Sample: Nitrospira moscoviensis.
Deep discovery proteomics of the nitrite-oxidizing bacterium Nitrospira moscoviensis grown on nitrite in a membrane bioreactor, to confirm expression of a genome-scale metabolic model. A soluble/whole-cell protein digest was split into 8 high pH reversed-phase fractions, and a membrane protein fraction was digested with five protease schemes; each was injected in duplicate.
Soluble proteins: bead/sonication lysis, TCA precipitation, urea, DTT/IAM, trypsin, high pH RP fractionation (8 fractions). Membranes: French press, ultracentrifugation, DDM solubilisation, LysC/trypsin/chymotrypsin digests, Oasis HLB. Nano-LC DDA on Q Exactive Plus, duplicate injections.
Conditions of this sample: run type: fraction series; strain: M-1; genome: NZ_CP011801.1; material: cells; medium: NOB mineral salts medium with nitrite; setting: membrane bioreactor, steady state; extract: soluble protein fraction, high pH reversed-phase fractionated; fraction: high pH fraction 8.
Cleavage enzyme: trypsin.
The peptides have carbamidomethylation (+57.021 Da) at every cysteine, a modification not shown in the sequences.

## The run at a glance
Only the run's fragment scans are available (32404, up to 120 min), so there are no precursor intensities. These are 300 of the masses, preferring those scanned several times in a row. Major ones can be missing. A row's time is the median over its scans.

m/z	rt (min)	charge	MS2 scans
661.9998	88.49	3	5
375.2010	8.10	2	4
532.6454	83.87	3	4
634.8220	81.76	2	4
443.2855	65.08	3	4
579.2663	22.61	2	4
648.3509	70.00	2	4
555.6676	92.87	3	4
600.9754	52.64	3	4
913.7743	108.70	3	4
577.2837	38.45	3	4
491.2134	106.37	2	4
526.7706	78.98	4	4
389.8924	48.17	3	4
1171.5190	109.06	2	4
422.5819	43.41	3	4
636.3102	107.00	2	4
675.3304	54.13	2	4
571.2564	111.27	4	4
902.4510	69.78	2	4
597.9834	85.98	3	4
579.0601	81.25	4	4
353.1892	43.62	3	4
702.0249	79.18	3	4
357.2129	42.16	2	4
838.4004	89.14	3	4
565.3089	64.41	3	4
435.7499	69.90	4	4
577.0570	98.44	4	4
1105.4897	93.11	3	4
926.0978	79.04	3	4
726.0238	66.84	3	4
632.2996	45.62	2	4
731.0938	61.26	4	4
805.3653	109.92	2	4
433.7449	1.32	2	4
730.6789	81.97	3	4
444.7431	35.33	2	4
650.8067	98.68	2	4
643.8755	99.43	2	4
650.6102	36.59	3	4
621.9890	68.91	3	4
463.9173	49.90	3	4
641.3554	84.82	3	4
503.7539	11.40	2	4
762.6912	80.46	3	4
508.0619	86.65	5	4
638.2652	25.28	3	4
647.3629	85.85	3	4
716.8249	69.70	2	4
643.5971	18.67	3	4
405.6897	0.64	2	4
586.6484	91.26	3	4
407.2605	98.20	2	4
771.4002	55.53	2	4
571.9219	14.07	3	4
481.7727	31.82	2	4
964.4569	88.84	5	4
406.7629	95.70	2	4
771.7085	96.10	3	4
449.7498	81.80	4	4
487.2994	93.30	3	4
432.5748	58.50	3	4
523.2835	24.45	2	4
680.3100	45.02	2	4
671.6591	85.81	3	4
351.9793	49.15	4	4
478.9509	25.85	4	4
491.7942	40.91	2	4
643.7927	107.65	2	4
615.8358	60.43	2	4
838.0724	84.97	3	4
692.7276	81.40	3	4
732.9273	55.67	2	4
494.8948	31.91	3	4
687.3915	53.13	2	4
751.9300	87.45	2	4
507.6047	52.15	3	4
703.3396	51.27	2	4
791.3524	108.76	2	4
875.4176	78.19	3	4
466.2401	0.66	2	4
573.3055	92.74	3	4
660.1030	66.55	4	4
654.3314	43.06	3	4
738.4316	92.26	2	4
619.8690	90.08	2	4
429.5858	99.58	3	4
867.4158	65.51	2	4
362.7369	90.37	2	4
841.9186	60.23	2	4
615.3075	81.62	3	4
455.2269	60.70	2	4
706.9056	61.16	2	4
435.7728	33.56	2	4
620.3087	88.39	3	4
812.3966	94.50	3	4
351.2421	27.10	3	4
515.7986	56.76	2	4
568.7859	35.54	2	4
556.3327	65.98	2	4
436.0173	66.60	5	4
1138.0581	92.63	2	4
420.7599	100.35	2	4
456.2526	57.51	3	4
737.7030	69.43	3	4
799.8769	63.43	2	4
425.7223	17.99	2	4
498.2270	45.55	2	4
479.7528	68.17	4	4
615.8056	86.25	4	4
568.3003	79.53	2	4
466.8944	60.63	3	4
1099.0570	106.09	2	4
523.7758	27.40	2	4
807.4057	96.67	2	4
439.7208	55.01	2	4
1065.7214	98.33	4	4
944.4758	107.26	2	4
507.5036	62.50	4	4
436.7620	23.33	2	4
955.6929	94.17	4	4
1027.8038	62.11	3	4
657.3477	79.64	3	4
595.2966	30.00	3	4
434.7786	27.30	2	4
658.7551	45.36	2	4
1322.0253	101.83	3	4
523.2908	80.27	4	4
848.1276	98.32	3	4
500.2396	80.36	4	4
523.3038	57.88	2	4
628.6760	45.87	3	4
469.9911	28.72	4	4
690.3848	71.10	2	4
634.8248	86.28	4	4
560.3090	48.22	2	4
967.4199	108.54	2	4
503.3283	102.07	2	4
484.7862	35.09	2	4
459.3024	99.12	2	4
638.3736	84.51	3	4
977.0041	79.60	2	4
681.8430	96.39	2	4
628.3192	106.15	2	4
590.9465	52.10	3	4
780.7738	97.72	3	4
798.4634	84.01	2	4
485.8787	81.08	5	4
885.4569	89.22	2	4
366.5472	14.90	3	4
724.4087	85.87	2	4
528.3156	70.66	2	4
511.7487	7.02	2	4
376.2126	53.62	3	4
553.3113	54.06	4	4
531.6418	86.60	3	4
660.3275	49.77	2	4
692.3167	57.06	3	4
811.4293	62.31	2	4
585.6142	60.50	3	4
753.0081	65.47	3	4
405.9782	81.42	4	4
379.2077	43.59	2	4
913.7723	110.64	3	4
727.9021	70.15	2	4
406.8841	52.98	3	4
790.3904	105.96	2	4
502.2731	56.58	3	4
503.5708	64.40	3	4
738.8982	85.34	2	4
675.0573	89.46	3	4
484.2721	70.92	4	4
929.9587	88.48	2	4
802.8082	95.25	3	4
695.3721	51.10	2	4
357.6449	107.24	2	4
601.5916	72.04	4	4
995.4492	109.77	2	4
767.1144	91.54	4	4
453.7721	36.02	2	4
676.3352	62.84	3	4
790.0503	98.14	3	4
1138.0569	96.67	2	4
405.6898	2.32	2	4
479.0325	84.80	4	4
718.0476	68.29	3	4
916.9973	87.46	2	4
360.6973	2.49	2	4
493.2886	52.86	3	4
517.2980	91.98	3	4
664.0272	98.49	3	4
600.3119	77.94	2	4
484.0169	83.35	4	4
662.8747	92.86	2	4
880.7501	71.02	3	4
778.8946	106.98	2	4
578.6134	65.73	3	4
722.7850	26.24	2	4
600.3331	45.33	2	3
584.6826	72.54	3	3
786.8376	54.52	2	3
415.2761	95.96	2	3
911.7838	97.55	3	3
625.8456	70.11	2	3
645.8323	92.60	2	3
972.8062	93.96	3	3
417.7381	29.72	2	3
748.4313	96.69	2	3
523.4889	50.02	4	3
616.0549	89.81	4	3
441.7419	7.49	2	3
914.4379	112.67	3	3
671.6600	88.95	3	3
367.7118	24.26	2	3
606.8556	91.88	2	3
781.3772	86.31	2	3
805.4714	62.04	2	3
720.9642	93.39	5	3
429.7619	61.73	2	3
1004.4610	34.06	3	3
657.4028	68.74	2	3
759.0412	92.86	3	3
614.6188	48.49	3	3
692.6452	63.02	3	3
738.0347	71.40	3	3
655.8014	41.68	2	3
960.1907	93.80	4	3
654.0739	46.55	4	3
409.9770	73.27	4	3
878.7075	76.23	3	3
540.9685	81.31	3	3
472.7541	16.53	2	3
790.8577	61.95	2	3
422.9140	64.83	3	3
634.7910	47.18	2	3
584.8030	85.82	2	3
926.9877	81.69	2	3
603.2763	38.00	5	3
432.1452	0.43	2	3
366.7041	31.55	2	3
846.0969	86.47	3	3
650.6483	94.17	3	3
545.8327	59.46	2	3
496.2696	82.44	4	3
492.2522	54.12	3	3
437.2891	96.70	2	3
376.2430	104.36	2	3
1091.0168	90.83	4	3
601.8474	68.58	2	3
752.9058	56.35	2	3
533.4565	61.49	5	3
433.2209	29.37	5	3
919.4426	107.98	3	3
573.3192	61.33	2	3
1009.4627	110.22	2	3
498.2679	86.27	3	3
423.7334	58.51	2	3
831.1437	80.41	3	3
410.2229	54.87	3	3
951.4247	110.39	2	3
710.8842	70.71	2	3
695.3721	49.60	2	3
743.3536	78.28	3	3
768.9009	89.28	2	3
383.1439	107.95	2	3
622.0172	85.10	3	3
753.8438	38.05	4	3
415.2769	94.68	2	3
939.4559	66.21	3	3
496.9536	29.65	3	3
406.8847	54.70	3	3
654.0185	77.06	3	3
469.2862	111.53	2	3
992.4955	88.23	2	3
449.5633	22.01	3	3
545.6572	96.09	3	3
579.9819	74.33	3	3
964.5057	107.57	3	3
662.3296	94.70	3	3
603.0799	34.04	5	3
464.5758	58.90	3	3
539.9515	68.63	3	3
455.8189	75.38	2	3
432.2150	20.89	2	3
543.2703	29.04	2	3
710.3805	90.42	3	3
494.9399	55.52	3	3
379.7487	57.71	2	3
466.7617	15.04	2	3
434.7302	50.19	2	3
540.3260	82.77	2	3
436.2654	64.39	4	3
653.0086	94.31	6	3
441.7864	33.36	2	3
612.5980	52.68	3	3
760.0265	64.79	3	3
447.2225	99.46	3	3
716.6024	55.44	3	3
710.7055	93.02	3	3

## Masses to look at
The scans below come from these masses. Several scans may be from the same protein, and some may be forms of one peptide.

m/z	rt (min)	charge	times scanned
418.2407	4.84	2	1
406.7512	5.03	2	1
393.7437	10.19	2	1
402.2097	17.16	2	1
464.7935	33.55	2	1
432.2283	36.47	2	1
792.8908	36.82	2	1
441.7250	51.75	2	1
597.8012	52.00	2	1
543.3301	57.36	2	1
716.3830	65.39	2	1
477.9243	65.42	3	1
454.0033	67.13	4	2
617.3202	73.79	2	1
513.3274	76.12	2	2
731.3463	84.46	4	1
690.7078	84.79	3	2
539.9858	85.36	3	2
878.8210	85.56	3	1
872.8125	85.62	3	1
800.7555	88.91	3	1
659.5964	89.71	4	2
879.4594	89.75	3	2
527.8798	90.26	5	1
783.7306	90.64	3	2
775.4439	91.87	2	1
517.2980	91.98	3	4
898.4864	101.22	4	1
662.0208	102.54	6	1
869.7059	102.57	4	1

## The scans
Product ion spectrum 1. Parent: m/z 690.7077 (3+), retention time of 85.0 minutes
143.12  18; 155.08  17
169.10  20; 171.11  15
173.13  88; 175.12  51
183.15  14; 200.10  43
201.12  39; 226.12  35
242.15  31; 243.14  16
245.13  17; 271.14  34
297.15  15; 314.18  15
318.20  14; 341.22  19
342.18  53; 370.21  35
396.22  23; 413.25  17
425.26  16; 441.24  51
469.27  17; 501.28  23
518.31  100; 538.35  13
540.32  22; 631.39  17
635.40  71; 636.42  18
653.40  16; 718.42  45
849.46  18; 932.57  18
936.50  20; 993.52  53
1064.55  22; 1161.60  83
Call: AGAAAVVLQQPAGSMSIPFVR, 99%
From: UDP-N-acetylmuramoyl-L-alanyl-D-glutamate--2,6-diaminopimelate ligase (murE, A0A0K2G7X0)
Fragment annotation: 175.12 (y1); 518.31 (y4); 631.39 (y5); 718.42 (y6); 849.46 (y7); 936.50 (y8); 993.52 (y9); 1064.55 (y10); 1161.60 (y11); 200.10 (b3); 271.14 (b4); 342.18 (b5); 441.24 (b6); 540.32 (b7); 653.40 (b8); 501.28 (y4-NH3); 243.14 (a4); 314.18 (a5); 143.12 (AV-CO internal); 169.10 (PA internal); 171.11 (AV internal); 173.13 (SI-CO internal); 201.12 (SI internal); 226.12 (QP internal); 242.15 (LQ internal); 245.13 (PF internal); 297.15 (QPA internal); 341.22 (VLQ internal); 370.21 (LQQ internal); 469.27 (VLQQ internal)

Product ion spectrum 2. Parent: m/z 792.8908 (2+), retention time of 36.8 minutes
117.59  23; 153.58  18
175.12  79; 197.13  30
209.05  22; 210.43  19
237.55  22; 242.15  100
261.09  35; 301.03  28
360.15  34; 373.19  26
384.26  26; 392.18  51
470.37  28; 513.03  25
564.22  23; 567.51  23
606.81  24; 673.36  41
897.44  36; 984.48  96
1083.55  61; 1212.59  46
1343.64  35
Call: AAVMEVSSHALAQDR, 99%
From: UDP-N-acetylmuramoyl-L-alanyl-D-glutamate--2,6-diaminopimelate ligase (murE, A0A0K2G7X0)
Fragment annotation: 175.12 (y1); 673.36 (y6); 984.48 (y9); 1083.55 (y10); 1212.59 (y11); 606.81 (y11++); 242.15 (b3); 373.19 (b4); 261.09 (ME internal); 360.15 (VME internal)

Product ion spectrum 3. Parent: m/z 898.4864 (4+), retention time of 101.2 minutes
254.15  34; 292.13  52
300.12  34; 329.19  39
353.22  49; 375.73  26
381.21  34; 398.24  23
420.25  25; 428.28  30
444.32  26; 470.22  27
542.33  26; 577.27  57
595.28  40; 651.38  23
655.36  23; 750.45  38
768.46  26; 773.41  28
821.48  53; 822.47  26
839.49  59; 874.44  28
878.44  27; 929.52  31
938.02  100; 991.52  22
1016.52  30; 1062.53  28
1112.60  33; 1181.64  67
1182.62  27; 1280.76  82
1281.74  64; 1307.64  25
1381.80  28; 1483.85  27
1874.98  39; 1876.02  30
Call: QVGLIGTVAYQVGSETIPASHTTPGALELQQLLAK, 60%
From: UDP-N-acetylmuramoyl-L-alanyl-D-glutamate--2,6-diaminopimelate ligase (murE, A0A0K2G7X0), if the peptide is right
Fragment annotation: 444.32 (y4); 1280.76 (y12); 1381.80 (y13); 938.02 (y18++); 1181.64 (y23++); 398.24 (b4); 768.46 (b8); 839.49 (b9); 381.21 (b4-NH3); 651.38 (b7-H2O); 750.45 (b8-H2O); 821.48 (b9-H2O); 822.47 (b9-NH3); 1112.60 (b11-H2O); 292.13 (YQ internal); 595.28 (PASHTT internal)

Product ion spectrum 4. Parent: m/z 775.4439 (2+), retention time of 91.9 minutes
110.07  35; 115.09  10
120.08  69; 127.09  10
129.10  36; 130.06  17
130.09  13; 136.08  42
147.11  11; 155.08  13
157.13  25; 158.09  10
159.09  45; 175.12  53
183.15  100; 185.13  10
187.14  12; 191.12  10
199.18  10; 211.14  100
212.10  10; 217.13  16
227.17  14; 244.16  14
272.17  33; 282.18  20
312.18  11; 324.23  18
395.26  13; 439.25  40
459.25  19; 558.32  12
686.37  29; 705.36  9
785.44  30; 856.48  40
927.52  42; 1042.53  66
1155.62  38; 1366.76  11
Call: ALPLLDAAVQVFHR, 99%
From: Uncharacterized protein (NITMOv2_2441, A0A0K2GDA6)
Fragment annotation: 175.12 (y1); 312.18 (y2); 459.25 (y3); 558.32 (y4); 686.37 (y5); 785.44 (y6); 856.48 (y7); 927.52 (y8); 1042.53 (y9); 1155.62 (y10); 185.13 (b2); 282.18 (b3); 395.26 (b4); 158.09 (y1-NH3); 157.13 (a2); 183.15 (LP-CO internal); 199.18 (LL-CO internal); 211.14 (LP internal); 227.17 (LL internal); 324.23 (LPL internal); 439.25 (PLLD internal); 110.07 (H immonium); 120.08 (F immonium)

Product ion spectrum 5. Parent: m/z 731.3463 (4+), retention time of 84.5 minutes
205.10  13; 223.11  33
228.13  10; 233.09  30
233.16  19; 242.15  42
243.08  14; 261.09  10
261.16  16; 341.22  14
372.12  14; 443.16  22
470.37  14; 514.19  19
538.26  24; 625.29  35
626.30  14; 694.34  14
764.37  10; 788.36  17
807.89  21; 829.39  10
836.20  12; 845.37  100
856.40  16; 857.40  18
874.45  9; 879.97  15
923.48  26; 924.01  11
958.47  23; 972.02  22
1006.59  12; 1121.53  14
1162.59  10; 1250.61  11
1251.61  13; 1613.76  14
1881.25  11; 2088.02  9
Call: EMEAALALDPHHADALNYLGYSYAER via the M+2 peak, 90%
From: Uncharacterized protein (NITMOv2_3773, A0A0K2GH35)
Fragment annotation: 538.26 (y4); 625.29 (y5); 788.36 (y6); 845.37 (y7); 958.47 (y8); 1121.53 (y9); 261.09 (b2); 243.08 (b2-H2O); 372.12 (b3-H2O); 443.16 (b4-H2O); 514.19 (b5-H2O); 233.09 (a2); 228.13 (LN internal)

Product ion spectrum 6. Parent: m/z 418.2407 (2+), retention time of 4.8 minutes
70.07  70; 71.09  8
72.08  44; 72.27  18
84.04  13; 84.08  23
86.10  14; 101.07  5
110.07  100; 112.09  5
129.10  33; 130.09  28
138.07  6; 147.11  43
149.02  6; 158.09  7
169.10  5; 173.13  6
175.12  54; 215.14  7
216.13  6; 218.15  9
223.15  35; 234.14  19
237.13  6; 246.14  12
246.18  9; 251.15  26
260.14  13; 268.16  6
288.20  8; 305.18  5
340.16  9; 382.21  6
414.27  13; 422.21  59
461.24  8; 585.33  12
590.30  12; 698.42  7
Call: HLGNPAVK, 99%
From: Glycosyltransferase 2-like domain-containing protein (NITMOv2_3522, A0A0K2GGF4)
Fragment annotation: 147.11 (y1); 246.18 (y2); 414.27 (y4); 585.33 (y6); 698.42 (y7); 251.15 (b2); 422.21 (b4); 260.14 (b5++); 590.30 (b6); 129.10 (y1-H2O); 130.09 (y1-NH3); 223.15 (a2); 169.10 (PA internal); 268.16 (PAV internal); 340.16 (GNPA internal); 382.21 (LGNP internal); 70.07 (P immonium); 72.08 (V immonium); 84.08 (K-NH3 immonium); 86.10 (L/I immonium); 110.07 (H immonium)

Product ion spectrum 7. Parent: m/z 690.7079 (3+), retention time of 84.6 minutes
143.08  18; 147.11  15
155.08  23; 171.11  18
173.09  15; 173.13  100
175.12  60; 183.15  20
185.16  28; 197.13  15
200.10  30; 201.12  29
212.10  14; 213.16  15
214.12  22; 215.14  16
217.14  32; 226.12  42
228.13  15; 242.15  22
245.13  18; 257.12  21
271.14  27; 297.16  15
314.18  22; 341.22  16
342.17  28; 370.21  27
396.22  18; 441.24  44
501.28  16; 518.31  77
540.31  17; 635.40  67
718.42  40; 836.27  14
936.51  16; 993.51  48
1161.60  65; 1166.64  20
The same precursor as scan 1 and at about the same time. The peaks in common include scan 1's b5, b6, b7, y1, y4, y6, y9 and y11.
Call: AGAAAVVLQQPAGSMSIPFVR, 99%
From: UDP-N-acetylmuramoyl-L-alanyl-D-glutamate--2,6-diaminopimelate ligase (murE, A0A0K2G7X0)
Fragment annotation: 175.12 (y1); 518.31 (y4); 718.42 (y6); 993.51 (y9); 1161.60 (y11); 200.10 (b3); 271.14 (b4); 342.17 (b5); 441.24 (b6); 540.31 (b7); 501.28 (y4-NH3); 314.18 (a5); 143.08 (AA internal); 171.11 (AV internal); 173.13 (SI-CO internal); 185.16 (VL-CO internal); 201.12 (SI internal); 213.16 (VL internal); 214.12 (AAA internal); 226.12 (QP internal); 242.15 (LQ internal); 245.13 (PF internal); 257.12 (QQ internal); 297.16 (QPA internal); 341.22 (VLQ internal); 370.21 (LQQ internal)

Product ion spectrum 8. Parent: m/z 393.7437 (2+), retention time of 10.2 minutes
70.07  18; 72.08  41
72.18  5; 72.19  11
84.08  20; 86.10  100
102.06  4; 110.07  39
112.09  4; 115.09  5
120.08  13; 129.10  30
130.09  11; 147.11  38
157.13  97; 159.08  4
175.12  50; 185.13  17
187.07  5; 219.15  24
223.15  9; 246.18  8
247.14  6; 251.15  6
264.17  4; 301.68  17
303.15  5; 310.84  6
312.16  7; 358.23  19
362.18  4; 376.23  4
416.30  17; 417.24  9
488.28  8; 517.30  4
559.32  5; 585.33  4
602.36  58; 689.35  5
Call: ALGLLGSR, 55%
From: UDP-N-acetylmuramoyl-L-alanyl-D-glutamate--2,6-diaminopimelate ligase (murE, A0A0K2G7X0), if the peptide is right
Fragment annotation: 175.12 (y1); 602.36 (y6); 301.68 (y6++); 358.23 (y7++); 185.13 (b2); 264.17 (y5-H2O++); 585.33 (y6-NH3); 157.13 (a2); 86.10 (L/I immonium); 112.09 (R-NH3 immonium)

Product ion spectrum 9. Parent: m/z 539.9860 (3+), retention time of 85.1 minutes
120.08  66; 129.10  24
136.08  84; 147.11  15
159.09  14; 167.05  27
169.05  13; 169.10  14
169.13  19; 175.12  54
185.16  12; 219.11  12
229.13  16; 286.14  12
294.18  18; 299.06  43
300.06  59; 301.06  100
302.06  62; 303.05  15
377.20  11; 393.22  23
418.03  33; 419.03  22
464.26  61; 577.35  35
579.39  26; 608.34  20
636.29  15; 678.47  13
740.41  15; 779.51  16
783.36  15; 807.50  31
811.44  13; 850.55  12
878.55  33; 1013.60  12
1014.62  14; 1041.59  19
Call: LVRPLVEAYLAFAR, 99%
From: Transcriptional regulator, MarR family (NITMOv2_0471, A0A0K2G8K2)
Fragment annotation: 175.12 (y1); 393.22 (y3); 464.26 (y4); 577.35 (y5); 740.41 (y6); 811.44 (y7); 579.39 (b5); 678.47 (b6); 807.50 (b7); 878.55 (b8); 1041.59 (b9); 229.13 (y2-NH3); 185.16 (a2); 779.51 (a7); 850.55 (a8); 219.11 (AF internal); 120.08 (F immonium); 136.08 (Y immonium)

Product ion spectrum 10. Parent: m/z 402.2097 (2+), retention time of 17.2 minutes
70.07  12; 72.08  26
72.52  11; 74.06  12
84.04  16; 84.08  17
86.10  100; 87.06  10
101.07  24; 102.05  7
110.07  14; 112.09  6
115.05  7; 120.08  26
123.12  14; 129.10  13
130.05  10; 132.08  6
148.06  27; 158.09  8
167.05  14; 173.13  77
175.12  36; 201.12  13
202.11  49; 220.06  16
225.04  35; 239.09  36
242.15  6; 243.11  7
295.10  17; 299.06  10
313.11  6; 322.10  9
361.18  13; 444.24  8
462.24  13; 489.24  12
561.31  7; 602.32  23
Call: GGQVWTR, 99%
From: Large ribosomal subunit protein uL16 (rplP, A0A0K2G9J2)
Fragment annotation: 175.12 (y1); 462.24 (y3); 561.31 (y4); 115.05 (b2); 243.11 (b3); 158.09 (y1-NH3); 87.06 (a2); 72.08 (V immonium); 74.06 (T immonium); 84.04 (Q-NH3 immonium); 101.07 (Q immonium); 112.09 (R-NH3 immonium)

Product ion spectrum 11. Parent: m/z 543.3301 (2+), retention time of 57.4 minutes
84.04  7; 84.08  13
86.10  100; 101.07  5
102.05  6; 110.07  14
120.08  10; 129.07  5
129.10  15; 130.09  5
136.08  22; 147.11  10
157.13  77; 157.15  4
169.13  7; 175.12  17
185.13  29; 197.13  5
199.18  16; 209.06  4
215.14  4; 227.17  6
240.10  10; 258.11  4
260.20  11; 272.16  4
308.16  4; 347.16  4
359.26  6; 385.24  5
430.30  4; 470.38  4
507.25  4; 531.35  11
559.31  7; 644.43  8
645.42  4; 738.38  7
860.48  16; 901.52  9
Call: AIEQLTAVLK, 99%
From: Uncharacterized protein (NITMOv2_3773, A0A0K2GH35)
Fragment annotation: 147.11 (y1); 260.20 (y2); 359.26 (y3); 430.30 (y4); 531.35 (y5); 644.43 (y6); 901.52 (y8); 185.13 (b2); 129.10 (y1-H2O); 130.09 (y1-NH3); 157.13 (a2); 197.13 (LT-H2O internal); 215.14 (LT internal); 240.10 (EQ-H2O internal); 258.11 (EQ internal); 272.16 (TAV internal); 385.24 (LTAV internal); 84.04 (E-H2O immonium); 84.08 (K-NH3 immonium); 86.10 (L/I immonium); 101.07 (Q immonium); 102.05 (E immonium)

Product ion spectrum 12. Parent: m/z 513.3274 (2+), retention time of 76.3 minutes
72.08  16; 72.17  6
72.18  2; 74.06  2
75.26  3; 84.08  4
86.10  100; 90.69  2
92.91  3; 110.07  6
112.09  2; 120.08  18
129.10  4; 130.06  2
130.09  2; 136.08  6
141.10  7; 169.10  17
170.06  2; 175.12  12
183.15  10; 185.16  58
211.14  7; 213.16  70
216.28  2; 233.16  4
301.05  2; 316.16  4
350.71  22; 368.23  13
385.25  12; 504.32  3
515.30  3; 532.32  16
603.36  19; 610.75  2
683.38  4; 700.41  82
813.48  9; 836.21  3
Call: LVIPAFPLR, 99%
From: Uncharacterized protein (NITMOv2_0781, A0A0K2G9D2)
Fragment annotation: 175.12 (y1); 385.25 (y3); 532.32 (y4); 603.36 (y5); 700.41 (y6); 350.71 (y6++); 213.16 (b2); 368.23 (y3-NH3); 683.38 (y6-NH3); 185.16 (a2); 504.32 (p-H2O++); 141.10 (PA-CO internal); 169.10 (PA internal); 183.15 (IP-CO internal); 211.14 (IP internal); 316.16 (PAF internal); 72.08 (V immonium); 86.10 (L/I immonium); 112.09 (R-NH3 immonium); 120.08 (F immonium)

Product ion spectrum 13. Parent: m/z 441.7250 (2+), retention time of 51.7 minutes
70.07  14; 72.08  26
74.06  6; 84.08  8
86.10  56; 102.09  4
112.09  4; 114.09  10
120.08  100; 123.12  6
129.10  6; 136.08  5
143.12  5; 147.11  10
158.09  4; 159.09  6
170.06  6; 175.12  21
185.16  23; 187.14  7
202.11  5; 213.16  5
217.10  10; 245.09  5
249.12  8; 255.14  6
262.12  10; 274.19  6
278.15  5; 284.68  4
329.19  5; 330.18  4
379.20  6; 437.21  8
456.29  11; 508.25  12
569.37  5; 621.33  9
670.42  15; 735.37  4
Call: FNLAFDR, 99%
From: Uncharacterized protein (NITMOv2_0781, A0A0K2G9D2)
Fragment annotation: 175.12 (y1); 437.21 (y3); 508.25 (y4); 621.33 (y5); 735.37 (y6); 262.12 (b2); 158.09 (y1-NH3); 245.09 (b2-NH3); 86.10 (L/I immonium); 112.09 (R-NH3 immonium); 120.08 (F immonium)

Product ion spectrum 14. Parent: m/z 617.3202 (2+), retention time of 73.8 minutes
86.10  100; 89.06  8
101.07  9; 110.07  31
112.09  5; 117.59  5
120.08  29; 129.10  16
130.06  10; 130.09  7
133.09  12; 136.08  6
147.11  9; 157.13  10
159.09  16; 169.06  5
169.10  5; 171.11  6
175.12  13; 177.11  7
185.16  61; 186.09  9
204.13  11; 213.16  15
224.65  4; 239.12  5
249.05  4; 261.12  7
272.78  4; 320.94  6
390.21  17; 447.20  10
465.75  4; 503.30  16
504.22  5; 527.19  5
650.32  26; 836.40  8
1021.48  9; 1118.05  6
Call: VLGQWPYWGK, 99%
From: Uncharacterized protein (NITMOv2_0781, A0A0K2G9D2)
Fragment annotation: 147.11 (y1); 204.13 (y2); 390.21 (y3); 650.32 (y5); 836.40 (y6); 1021.48 (y8); 213.16 (b2); 129.10 (y1-H2O); 130.09 (y1-NH3); 185.16 (a2); 171.11 (LG internal); 186.09 (GQ internal); 261.12 (PY internal); 447.20 (WPY internal); 504.22 (PYWG internal); 86.10 (L/I immonium); 101.07 (Q immonium); 136.08 (Y immonium); 159.09 (W immonium)

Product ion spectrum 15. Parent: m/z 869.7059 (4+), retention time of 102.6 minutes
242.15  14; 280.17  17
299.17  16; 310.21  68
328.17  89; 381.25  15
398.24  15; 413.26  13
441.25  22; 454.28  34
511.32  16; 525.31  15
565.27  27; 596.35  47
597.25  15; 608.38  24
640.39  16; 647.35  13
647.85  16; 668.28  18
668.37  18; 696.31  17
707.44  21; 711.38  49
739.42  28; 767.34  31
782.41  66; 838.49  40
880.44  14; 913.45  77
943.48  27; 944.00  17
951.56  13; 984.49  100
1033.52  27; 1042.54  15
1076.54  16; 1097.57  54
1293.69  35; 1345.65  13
Call: MPVLGGLAVLQEMNERFPTVPVIAMADAAHVAK, 99%
From: Response regulatory domain-containing protein (NITMOv2_4041, A0A0K2GHK2)
Fragment annotation: 454.28 (y4); 525.31 (y5); 596.35 (y6); 711.38 (y7); 782.41 (y8); 913.45 (y9); 984.49 (y10); 1097.57 (y11); 1293.69 (y13); 647.35 (y13++); 328.17 (b3); 441.25 (b4); 668.37 (b7); 739.42 (b8); 951.56 (b10); 943.48 (b17++); 1042.54 (b19++); 1033.52 (b19-H2O++); 413.26 (a4); 640.39 (a7); 242.15 (LQ internal); 299.17 (GGLA internal); 310.21 (PVL internal); 381.25 (PVIA internal); 647.85 (y13++ isotope)

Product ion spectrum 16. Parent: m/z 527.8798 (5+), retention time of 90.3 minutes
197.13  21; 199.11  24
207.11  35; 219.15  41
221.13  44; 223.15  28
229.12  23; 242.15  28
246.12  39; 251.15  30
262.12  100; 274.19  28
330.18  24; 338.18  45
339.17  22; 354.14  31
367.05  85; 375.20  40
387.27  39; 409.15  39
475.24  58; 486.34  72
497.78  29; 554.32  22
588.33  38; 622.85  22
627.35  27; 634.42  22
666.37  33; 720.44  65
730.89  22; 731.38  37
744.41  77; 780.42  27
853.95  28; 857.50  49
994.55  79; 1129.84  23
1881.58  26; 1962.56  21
Call: FNIQLDPTFVESHIHLGVLHYR, 99%
From: Uncharacterized protein (NITMOv2_3773, A0A0K2GH35)
Fragment annotation: 338.18 (y2); 475.24 (y3); 588.33 (y4); 744.41 (y6); 857.50 (y7); 994.55 (y8); 497.78 (y8++); 554.32 (y9++); 622.85 (y10++); 666.37 (y11++); 730.89 (y12++); 780.42 (y13++); 853.95 (y14++); 262.12 (b2); 375.20 (b3); 731.38 (b6); 199.11 (PT internal); 223.15 (HI-CO internal); 229.12 (LD internal); 242.15 (IQ internal); 251.15 (HI internal); 354.14 (ESH internal)

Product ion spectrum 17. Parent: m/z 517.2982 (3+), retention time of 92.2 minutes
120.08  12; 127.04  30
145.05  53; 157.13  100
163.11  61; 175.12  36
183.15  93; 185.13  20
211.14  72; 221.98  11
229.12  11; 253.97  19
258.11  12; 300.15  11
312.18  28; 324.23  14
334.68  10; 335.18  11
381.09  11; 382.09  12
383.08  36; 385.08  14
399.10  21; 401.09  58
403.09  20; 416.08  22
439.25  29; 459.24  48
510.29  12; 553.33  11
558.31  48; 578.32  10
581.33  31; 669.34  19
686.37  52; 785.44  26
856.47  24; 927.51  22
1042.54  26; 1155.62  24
Same neutral mass as scan 4, at another charge and at about the same time. The peaks in common include that scan's y3, y4, y5, y6, y7, y8, y9 and y10.
Call: ALPLLDAAVQVFHR, 99%
From: Uncharacterized protein (NITMOv2_2441, A0A0K2GDA6)
Fragment annotation: 175.12 (y1); 312.18 (y2); 459.24 (y3); 558.31 (y4); 686.37 (y5); 785.44 (y6); 856.47 (y7); 927.51 (y8); 1042.54 (y9); 1155.62 (y10); 578.32 (y10++); 185.13 (b2); 669.34 (y5-NH3); 335.18 (y5-NH3++); 157.13 (a2); 183.15 (LP-CO internal); 211.14 (LP internal); 229.12 (LD internal); 258.11 (DAA internal); 300.15 (LDA internal); 324.23 (LPL internal); 439.25 (PLLD internal); 510.29 (PLLDA internal); 581.33 (PLLDAA internal); 120.08 (F immonium)

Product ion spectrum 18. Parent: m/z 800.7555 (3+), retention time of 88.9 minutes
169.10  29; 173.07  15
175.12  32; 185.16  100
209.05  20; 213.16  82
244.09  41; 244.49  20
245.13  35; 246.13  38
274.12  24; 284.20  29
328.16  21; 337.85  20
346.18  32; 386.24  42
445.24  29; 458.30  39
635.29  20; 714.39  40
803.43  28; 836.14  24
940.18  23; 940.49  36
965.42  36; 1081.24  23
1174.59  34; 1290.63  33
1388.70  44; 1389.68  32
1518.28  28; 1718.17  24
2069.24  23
Call: VLAGQPFTVVVDYAHTEDALVR, 90%
From: UDP-N-acetylmuramoyl-L-alanyl-D-glutamate--2,6-diaminopimelate ligase (murE, A0A0K2G7X0)
Fragment annotation: 175.12 (y1); 458.30 (y4); 803.43 (y7); 940.49 (y8); 1174.59 (y10); 1388.70 (y12); 213.16 (b2); 284.20 (b3); 185.16 (a2); 346.18 (PFT internal)

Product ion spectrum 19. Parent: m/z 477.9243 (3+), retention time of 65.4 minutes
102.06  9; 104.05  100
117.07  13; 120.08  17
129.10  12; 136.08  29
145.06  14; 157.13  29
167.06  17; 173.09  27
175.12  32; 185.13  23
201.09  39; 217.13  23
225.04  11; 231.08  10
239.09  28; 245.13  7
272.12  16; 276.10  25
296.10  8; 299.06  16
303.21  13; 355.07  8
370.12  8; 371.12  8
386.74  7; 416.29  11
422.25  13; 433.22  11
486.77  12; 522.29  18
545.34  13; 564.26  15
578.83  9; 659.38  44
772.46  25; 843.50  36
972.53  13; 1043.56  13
Call: SGMLAEALNEIKR, 99%
From: Uncharacterized protein (NITMOv2_3773, A0A0K2GH35)
Fragment annotation: 175.12 (y1); 303.21 (y2); 416.29 (y3); 545.34 (y4); 659.38 (y5); 772.46 (y6); 386.74 (y6++); 843.50 (y7); 422.25 (y7++); 486.77 (y8++); 522.29 (y9++); 578.83 (y10++); 145.06 (b2); 276.10 (b3); 117.07 (a2); 157.13 (LA-CO internal); 173.09 (AE-CO internal); 185.13 (LA internal); 201.09 (AE internal); 217.13 (ML-CO internal); 245.13 (ML internal); 272.12 (AEA internal); 102.06 (E immonium); 104.05 (M immonium)

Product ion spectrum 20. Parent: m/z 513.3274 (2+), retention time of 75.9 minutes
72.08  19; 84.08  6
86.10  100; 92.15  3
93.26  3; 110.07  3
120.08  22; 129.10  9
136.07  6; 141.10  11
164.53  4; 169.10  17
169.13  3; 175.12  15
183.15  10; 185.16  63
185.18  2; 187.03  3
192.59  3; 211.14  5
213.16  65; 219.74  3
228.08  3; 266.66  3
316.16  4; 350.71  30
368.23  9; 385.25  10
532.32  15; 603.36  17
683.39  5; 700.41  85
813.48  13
The same precursor as scan 12 and at about the same time. The peaks in common include scan 12's b2, y1, y3, y4, y5, y6 and y6++.
Call: LVIPAFPLR, 99%
From: Uncharacterized protein (NITMOv2_0781, A0A0K2G9D2)
Fragment annotation: 175.12 (y1); 385.25 (y3); 532.32 (y4); 266.66 (y4++); 603.36 (y5); 700.41 (y6); 350.71 (y6++); 813.48 (y7); 213.16 (b2); 368.23 (y3-NH3); 683.39 (y6-NH3); 185.16 (a2); 141.10 (PA-CO internal); 169.10 (PA internal); 183.15 (IP-CO internal); 211.14 (IP internal); 316.16 (PAF internal); 72.08 (V immonium); 86.10 (L/I immonium); 120.08 (F immonium)

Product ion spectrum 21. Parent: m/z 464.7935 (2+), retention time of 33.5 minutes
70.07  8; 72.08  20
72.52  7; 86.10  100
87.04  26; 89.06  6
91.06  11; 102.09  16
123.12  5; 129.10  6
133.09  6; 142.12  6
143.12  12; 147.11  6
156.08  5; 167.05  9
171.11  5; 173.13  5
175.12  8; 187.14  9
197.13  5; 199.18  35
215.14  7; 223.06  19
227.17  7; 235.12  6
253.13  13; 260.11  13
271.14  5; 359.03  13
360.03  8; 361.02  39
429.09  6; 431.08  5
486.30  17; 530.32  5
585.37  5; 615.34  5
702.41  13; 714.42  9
Call: LLTAAQALK, 90%
From: UDP-N-acetylmuramoyl-L-alanyl-D-glutamate--2,6-diaminopimelate ligase (murE, A0A0K2G7X0)
Fragment annotation: 147.11 (y1); 530.32 (y5); 702.41 (y7); 227.17 (b2); 129.10 (y1-H2O); 199.18 (a2); 271.14 (AAQ internal); 86.10 (L/I immonium)

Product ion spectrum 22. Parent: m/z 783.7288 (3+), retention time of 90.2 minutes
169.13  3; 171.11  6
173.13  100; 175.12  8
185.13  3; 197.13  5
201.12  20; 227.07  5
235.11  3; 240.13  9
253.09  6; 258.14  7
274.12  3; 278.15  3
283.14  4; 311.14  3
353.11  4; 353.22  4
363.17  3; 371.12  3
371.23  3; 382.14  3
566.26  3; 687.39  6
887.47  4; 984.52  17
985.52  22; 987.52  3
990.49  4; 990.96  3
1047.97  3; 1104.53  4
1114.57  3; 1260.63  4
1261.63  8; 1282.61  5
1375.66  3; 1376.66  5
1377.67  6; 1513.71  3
Call: AVSLVGDDPVIYEHLGEIYMK via the M+1 peak, 90%
From: Uncharacterized protein (NITMOv2_3773, A0A0K2GH35)
Fragment annotation: 278.15 (y2); 1282.61 (y10); 171.11 (b2); 258.14 (b3); 371.23 (b4); 1377.67 (y11-H2O); 240.13 (b3-H2O); 353.22 (b4-H2O)

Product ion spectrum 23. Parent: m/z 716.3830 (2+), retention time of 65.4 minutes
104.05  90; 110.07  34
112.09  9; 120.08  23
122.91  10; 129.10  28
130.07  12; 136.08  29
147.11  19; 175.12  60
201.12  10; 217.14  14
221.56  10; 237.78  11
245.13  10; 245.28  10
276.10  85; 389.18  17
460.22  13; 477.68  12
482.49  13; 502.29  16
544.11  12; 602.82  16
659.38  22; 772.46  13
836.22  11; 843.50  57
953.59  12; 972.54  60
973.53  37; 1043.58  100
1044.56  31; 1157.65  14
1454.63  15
The same neutral mass as scan 19, at another charge and at about the same time. Recurring here: scan 19's b3, y1, y5, y6 and y7.
Call: SGMLAEALNEIKR, 99%
From: Uncharacterized protein (NITMOv2_3773, A0A0K2GH35)
Fragment annotation: 175.12 (y1); 659.38 (y5); 772.46 (y6); 843.50 (y7); 972.54 (y8); 1043.58 (y9); 276.10 (b3); 389.18 (b4); 460.22 (b5); 217.14 (ML-CO internal); 245.13 (ML internal); 104.05 (M immonium); 112.09 (R-NH3 immonium)

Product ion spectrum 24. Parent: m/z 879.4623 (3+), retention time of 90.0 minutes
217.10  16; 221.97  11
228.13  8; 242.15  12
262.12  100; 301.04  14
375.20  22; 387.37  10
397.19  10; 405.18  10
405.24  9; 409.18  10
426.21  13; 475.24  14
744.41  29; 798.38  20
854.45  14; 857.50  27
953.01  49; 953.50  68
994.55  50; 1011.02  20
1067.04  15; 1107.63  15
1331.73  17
Call: FNIQLDPTFVESHIHLGVLHYR via the M+1 peak, 90%
From: Uncharacterized protein (NITMOv2_3773, A0A0K2GH35)
Fragment annotation: 475.24 (y3); 744.41 (y6); 857.50 (y7); 994.55 (y8); 1107.63 (y9); 1331.73 (y11); 953.01 (y16++); 262.12 (b2); 375.20 (b3); 228.13 (NI internal); 242.15 (IQ internal)

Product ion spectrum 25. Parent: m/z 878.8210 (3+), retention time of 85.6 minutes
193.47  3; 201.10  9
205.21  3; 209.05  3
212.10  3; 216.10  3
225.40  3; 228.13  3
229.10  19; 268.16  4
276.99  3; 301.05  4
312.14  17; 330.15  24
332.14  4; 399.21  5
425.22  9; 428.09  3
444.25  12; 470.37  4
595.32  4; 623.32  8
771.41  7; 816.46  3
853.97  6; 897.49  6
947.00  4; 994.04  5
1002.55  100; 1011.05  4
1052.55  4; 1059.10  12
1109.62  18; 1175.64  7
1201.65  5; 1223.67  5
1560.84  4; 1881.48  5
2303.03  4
Call: VAPM[+15.9949]TLPLSGQVITRPVWPEPTAR via the M+2 peak, 90%
From: Putative Nitrite oxidoreductase, membrane subunit (NITMOv2_3617, A0A0K2GGP7)
Fragment annotation: 444.25 (y4); 1052.55 (y9); 853.97 (y15++); 897.49 (y16++); 1002.55 (y18++); 1059.10 (y19++); 1109.62 (y20++); 268.16 (b3); 816.46 (y14-H2O++); 994.04 (y18-NH3++)

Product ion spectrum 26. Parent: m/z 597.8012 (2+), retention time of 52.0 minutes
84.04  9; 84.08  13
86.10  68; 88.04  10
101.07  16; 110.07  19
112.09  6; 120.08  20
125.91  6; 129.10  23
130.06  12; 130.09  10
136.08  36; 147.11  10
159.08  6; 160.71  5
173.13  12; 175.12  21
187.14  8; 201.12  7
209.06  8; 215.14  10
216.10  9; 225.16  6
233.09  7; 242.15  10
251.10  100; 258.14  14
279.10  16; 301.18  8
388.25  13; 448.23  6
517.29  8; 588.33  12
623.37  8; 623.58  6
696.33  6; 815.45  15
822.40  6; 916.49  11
Call: DYTGGLAELQK, 99%
From: Uncharacterized protein (NITMOv2_3773, A0A0K2GH35)
Fragment annotation: 147.11 (y1); 388.25 (y3); 517.29 (y4); 588.33 (y5); 815.45 (y8); 279.10 (b2); 129.10 (y1-H2O); 130.09 (y1-NH3); 258.14 (y2-NH3); 88.04 (a1); 251.10 (a2); 159.08 (TG internal); 216.10 (TGG internal); 242.15 (LQ internal); 84.04 (E-H2O immonium); 84.08 (K-NH3 immonium); 86.10 (L/I immonium); 101.07 (Q immonium); 136.08 (Y immonium)

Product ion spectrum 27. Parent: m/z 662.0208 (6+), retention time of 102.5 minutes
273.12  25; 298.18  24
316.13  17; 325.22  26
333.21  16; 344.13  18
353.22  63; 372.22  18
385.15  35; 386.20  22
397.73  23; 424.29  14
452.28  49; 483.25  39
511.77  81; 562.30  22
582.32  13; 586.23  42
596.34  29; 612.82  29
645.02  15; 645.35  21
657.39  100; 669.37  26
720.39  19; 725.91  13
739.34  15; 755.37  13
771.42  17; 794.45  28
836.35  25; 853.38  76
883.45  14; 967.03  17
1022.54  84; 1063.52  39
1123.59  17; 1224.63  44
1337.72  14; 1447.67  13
Call: no confident match

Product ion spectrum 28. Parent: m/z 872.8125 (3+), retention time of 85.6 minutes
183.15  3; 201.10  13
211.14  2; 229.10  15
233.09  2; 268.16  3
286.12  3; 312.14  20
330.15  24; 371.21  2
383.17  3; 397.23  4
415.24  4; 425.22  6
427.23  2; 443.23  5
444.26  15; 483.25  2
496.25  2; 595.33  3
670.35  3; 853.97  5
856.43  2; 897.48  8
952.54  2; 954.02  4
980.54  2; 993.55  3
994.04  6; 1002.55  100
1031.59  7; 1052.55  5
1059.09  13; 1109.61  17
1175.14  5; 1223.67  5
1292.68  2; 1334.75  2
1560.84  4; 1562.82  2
Call: VAPMTLPLSGQVITRPVWPEPTAR, 99%
From: Putative Nitrite oxidoreductase, membrane subunit (NITMOv2_3617, A0A0K2GGP7)
Fragment annotation: 444.26 (y4); 670.35 (y6); 856.43 (y7); 1052.55 (y9); 853.97 (y15++); 897.48 (y16++); 954.02 (y17++); 1002.55 (y18++); 1059.09 (y19++); 1109.61 (y20++); 1175.14 (y21++); 1223.67 (y22++); 268.16 (b3); 427.23 (y4-NH3); 1292.68 (y11-NH3); 993.55 (y18-H2O++); 994.04 (y18-NH3++); 595.33 (b6-H2O); 183.15 (LP-CO internal); 201.10 (PM-CO internal); 211.14 (LP internal); 229.10 (PM internal); 233.09 (MT internal); 312.14 (PMT-H2O internal); 330.15 (PMT internal); 443.23 (PMTL internal); 483.25 (PLSGQ internal)

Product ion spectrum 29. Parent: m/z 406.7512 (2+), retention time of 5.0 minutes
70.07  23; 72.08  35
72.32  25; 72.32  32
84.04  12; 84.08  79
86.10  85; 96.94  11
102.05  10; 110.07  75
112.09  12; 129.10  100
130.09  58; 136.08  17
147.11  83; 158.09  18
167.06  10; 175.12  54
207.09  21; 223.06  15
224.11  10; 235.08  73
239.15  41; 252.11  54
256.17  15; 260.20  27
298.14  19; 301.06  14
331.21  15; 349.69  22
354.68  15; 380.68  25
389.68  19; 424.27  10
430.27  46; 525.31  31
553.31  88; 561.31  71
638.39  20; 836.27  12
Call: VRPAELK, 95%
From: Uncharacterized protein (NITMOv2_3773, A0A0K2GH35)
Fragment annotation: 147.11 (y1); 260.20 (y2); 256.17 (b2); 424.27 (b4); 553.31 (b5); 129.10 (y1-H2O); 130.09 (y1-NH3); 239.15 (b2-NH3); 525.31 (a5); 298.14 (PAE internal); 70.07 (P immonium); 72.08 (V immonium); 84.04 (E-H2O immonium); 84.08 (K-NH3 immonium); 86.10 (L/I immonium); 102.05 (E immonium); 112.09 (R-NH3 immonium)

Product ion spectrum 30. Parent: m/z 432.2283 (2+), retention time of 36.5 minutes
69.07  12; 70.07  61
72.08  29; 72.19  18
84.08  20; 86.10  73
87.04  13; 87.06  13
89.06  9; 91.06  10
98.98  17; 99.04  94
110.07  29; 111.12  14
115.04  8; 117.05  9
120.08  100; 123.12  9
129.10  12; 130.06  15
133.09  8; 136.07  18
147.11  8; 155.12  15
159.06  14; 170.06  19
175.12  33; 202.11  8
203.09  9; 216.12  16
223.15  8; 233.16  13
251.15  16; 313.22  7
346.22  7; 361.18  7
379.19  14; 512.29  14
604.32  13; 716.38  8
Call: FGFSIHR, 95%
From: Uncharacterized protein (NITMOv2_0781, A0A0K2G9D2)
Fragment annotation: 175.12 (y1); 512.29 (y4); 716.38 (y6); 86.10 (L/I immonium); 110.07 (H immonium); 120.08 (F immonium)

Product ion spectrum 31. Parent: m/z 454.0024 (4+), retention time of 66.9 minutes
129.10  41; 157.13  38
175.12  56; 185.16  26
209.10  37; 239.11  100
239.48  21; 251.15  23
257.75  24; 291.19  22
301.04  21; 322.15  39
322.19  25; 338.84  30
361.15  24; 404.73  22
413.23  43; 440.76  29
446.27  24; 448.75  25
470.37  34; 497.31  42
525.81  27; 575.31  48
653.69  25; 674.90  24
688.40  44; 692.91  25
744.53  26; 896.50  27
Call: LKQFSEAIAHLTEAVR, 90%
From: Uncharacterized protein (NITMOv2_3773, A0A0K2GH35)
Fragment annotation: 175.12 (y1); 575.31 (y5); 688.40 (y6); 413.23 (y7++); 896.50 (y8); 448.75 (y8++); 322.19 (IAH internal)

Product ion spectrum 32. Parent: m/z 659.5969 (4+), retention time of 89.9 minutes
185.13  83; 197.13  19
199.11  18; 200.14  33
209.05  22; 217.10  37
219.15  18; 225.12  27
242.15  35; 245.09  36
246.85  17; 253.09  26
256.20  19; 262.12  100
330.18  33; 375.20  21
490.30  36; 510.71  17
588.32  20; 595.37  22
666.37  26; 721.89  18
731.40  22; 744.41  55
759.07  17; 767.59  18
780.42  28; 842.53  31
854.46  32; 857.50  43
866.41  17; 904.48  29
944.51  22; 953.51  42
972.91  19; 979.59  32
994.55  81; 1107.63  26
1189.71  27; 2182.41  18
The same neutral mass as scan 16, in a different charge state and at about the same time. Shared peaks include scan 16's b2, b3, y4, y6, y7, y8, y11++ and y13++.
Call: FNIQLDPTFVESHIHLGVLHYR, 90%
From: Uncharacterized protein (NITMOv2_3773, A0A0K2GH35)
Fragment annotation: 588.32 (y4); 744.41 (y6); 857.50 (y7); 994.55 (y8); 1107.63 (y9); 666.37 (y11++); 780.42 (y13++); 904.48 (y15++); 262.12 (b2); 375.20 (b3); 721.89 (y12-H2O++); 245.09 (b2-NH3); 199.11 (PT internal); 242.15 (IQ internal)

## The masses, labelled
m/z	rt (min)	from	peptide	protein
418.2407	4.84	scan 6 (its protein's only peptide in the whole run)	HLGNPAVK	Glycosyltransferase 2-like domain-containing protein (A0A0K2GGF4) (rests on one peptide)
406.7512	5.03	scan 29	VRPAELK	Uncharacterized protein (A0A0K2GH35)
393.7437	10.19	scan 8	ALGLLGSR (uncertain)	murE, if the peptide is right
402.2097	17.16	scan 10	GGQVWTR	rplP
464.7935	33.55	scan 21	LLTAAQALK	murE
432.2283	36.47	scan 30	FGFSIHR	Uncharacterized protein (A0A0K2G9D2)
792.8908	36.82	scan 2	AAVMEVSSHALAQDR	murE
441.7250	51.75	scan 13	FNLAFDR	Uncharacterized protein (A0A0K2G9D2)
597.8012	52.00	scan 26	DYTGGLAELQK	Uncharacterized protein (A0A0K2GH35)
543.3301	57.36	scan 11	AIEQLTAVLK	Uncharacterized protein (A0A0K2GH35)
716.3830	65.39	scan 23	SGMLAEALNEIKR	Uncharacterized protein (A0A0K2GH35)
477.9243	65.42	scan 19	SGMLAEALNEIKR	Uncharacterized protein (A0A0K2GH35)
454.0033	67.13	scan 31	LKQFSEAIAHLTEAVR	Uncharacterized protein (A0A0K2GH35)
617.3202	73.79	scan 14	VLGQWPYWGK	Uncharacterized protein (A0A0K2G9D2)
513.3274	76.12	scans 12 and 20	LVIPAFPLR	Uncharacterized protein (A0A0K2G9D2)
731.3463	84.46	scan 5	EMEAALALDPHHADALNYLGYSYAER via the M+2 peak	Uncharacterized protein (A0A0K2GH35)
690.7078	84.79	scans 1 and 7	AGAAAVVLQQPAGSMSIPFVR	murE
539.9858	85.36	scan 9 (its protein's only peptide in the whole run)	LVRPLVEAYLAFAR	Transcriptional regulator, MarR family (A0A0K2G8K2) (rests on one peptide)
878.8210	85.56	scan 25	VAPM[+15.9949]TLPLSGQVITRPVWPEPTAR via the M+2 peak	Putative Nitrite oxidoreductase, membrane subunit (A0A0K2GGP7)
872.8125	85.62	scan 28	VAPMTLPLSGQVITRPVWPEPTAR	Putative Nitrite oxidoreductase, membrane subunit (A0A0K2GGP7)
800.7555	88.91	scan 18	VLAGQPFTVVVDYAHTEDALVR	murE
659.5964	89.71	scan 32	FNIQLDPTFVESHIHLGVLHYR	Uncharacterized protein (A0A0K2GH35)
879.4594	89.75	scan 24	FNIQLDPTFVESHIHLGVLHYR via the M+1 peak	Uncharacterized protein (A0A0K2GH35)
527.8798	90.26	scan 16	FNIQLDPTFVESHIHLGVLHYR	Uncharacterized protein (A0A0K2GH35)
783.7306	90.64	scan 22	AVSLVGDDPVIYEHLGEIYMK via the M+1 peak	Uncharacterized protein (A0A0K2GH35)
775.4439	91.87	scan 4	ALPLLDAAVQVFHR	Uncharacterized protein (A0A0K2GDA6)
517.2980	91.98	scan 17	ALPLLDAAVQVFHR	Uncharacterized protein (A0A0K2GDA6)
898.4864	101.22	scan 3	QVGLIGTVAYQVGSETIPASHTTPGALELQQLLAK (uncertain)	murE, if the peptide is right
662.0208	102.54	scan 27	unassigned	-
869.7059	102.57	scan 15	MPVLGGLAVLQEMNERFPTVPVIAMADAAHVAK	Response regulatory domain-containing protein (A0A0K2GHK2)

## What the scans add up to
- Scans 1, 2, 7, 18 and 21: 4 peptides of UDP-N-acetylmuramoyl-L-alanyl-D-glutamate--2,6-diaminopimelate ligase (murE, A0A0K2G7X0). These scans cover residues 63-83, 176-190 and 342-372 of its 500 residues. Scans 3 and 8 may belong here too.
- Scans 5, 11, 16, 19, 22, 23, 24, 26, 29, 31 and 32: 8 peptides of Uncharacterized protein (NITMOv2_3773, A0A0K2GH35). These scans cover residues 262-272, 300-316, 340-377, 439-464 and 499-532 of its 592 residues.
- Scans 12, 13, 14, 20 and 30: 4 peptides of Uncharacterized protein (NITMOv2_0781, A0A0K2G9D2). These scans cover residues 167-175, 294-303 and 328-341 of its 470 residues.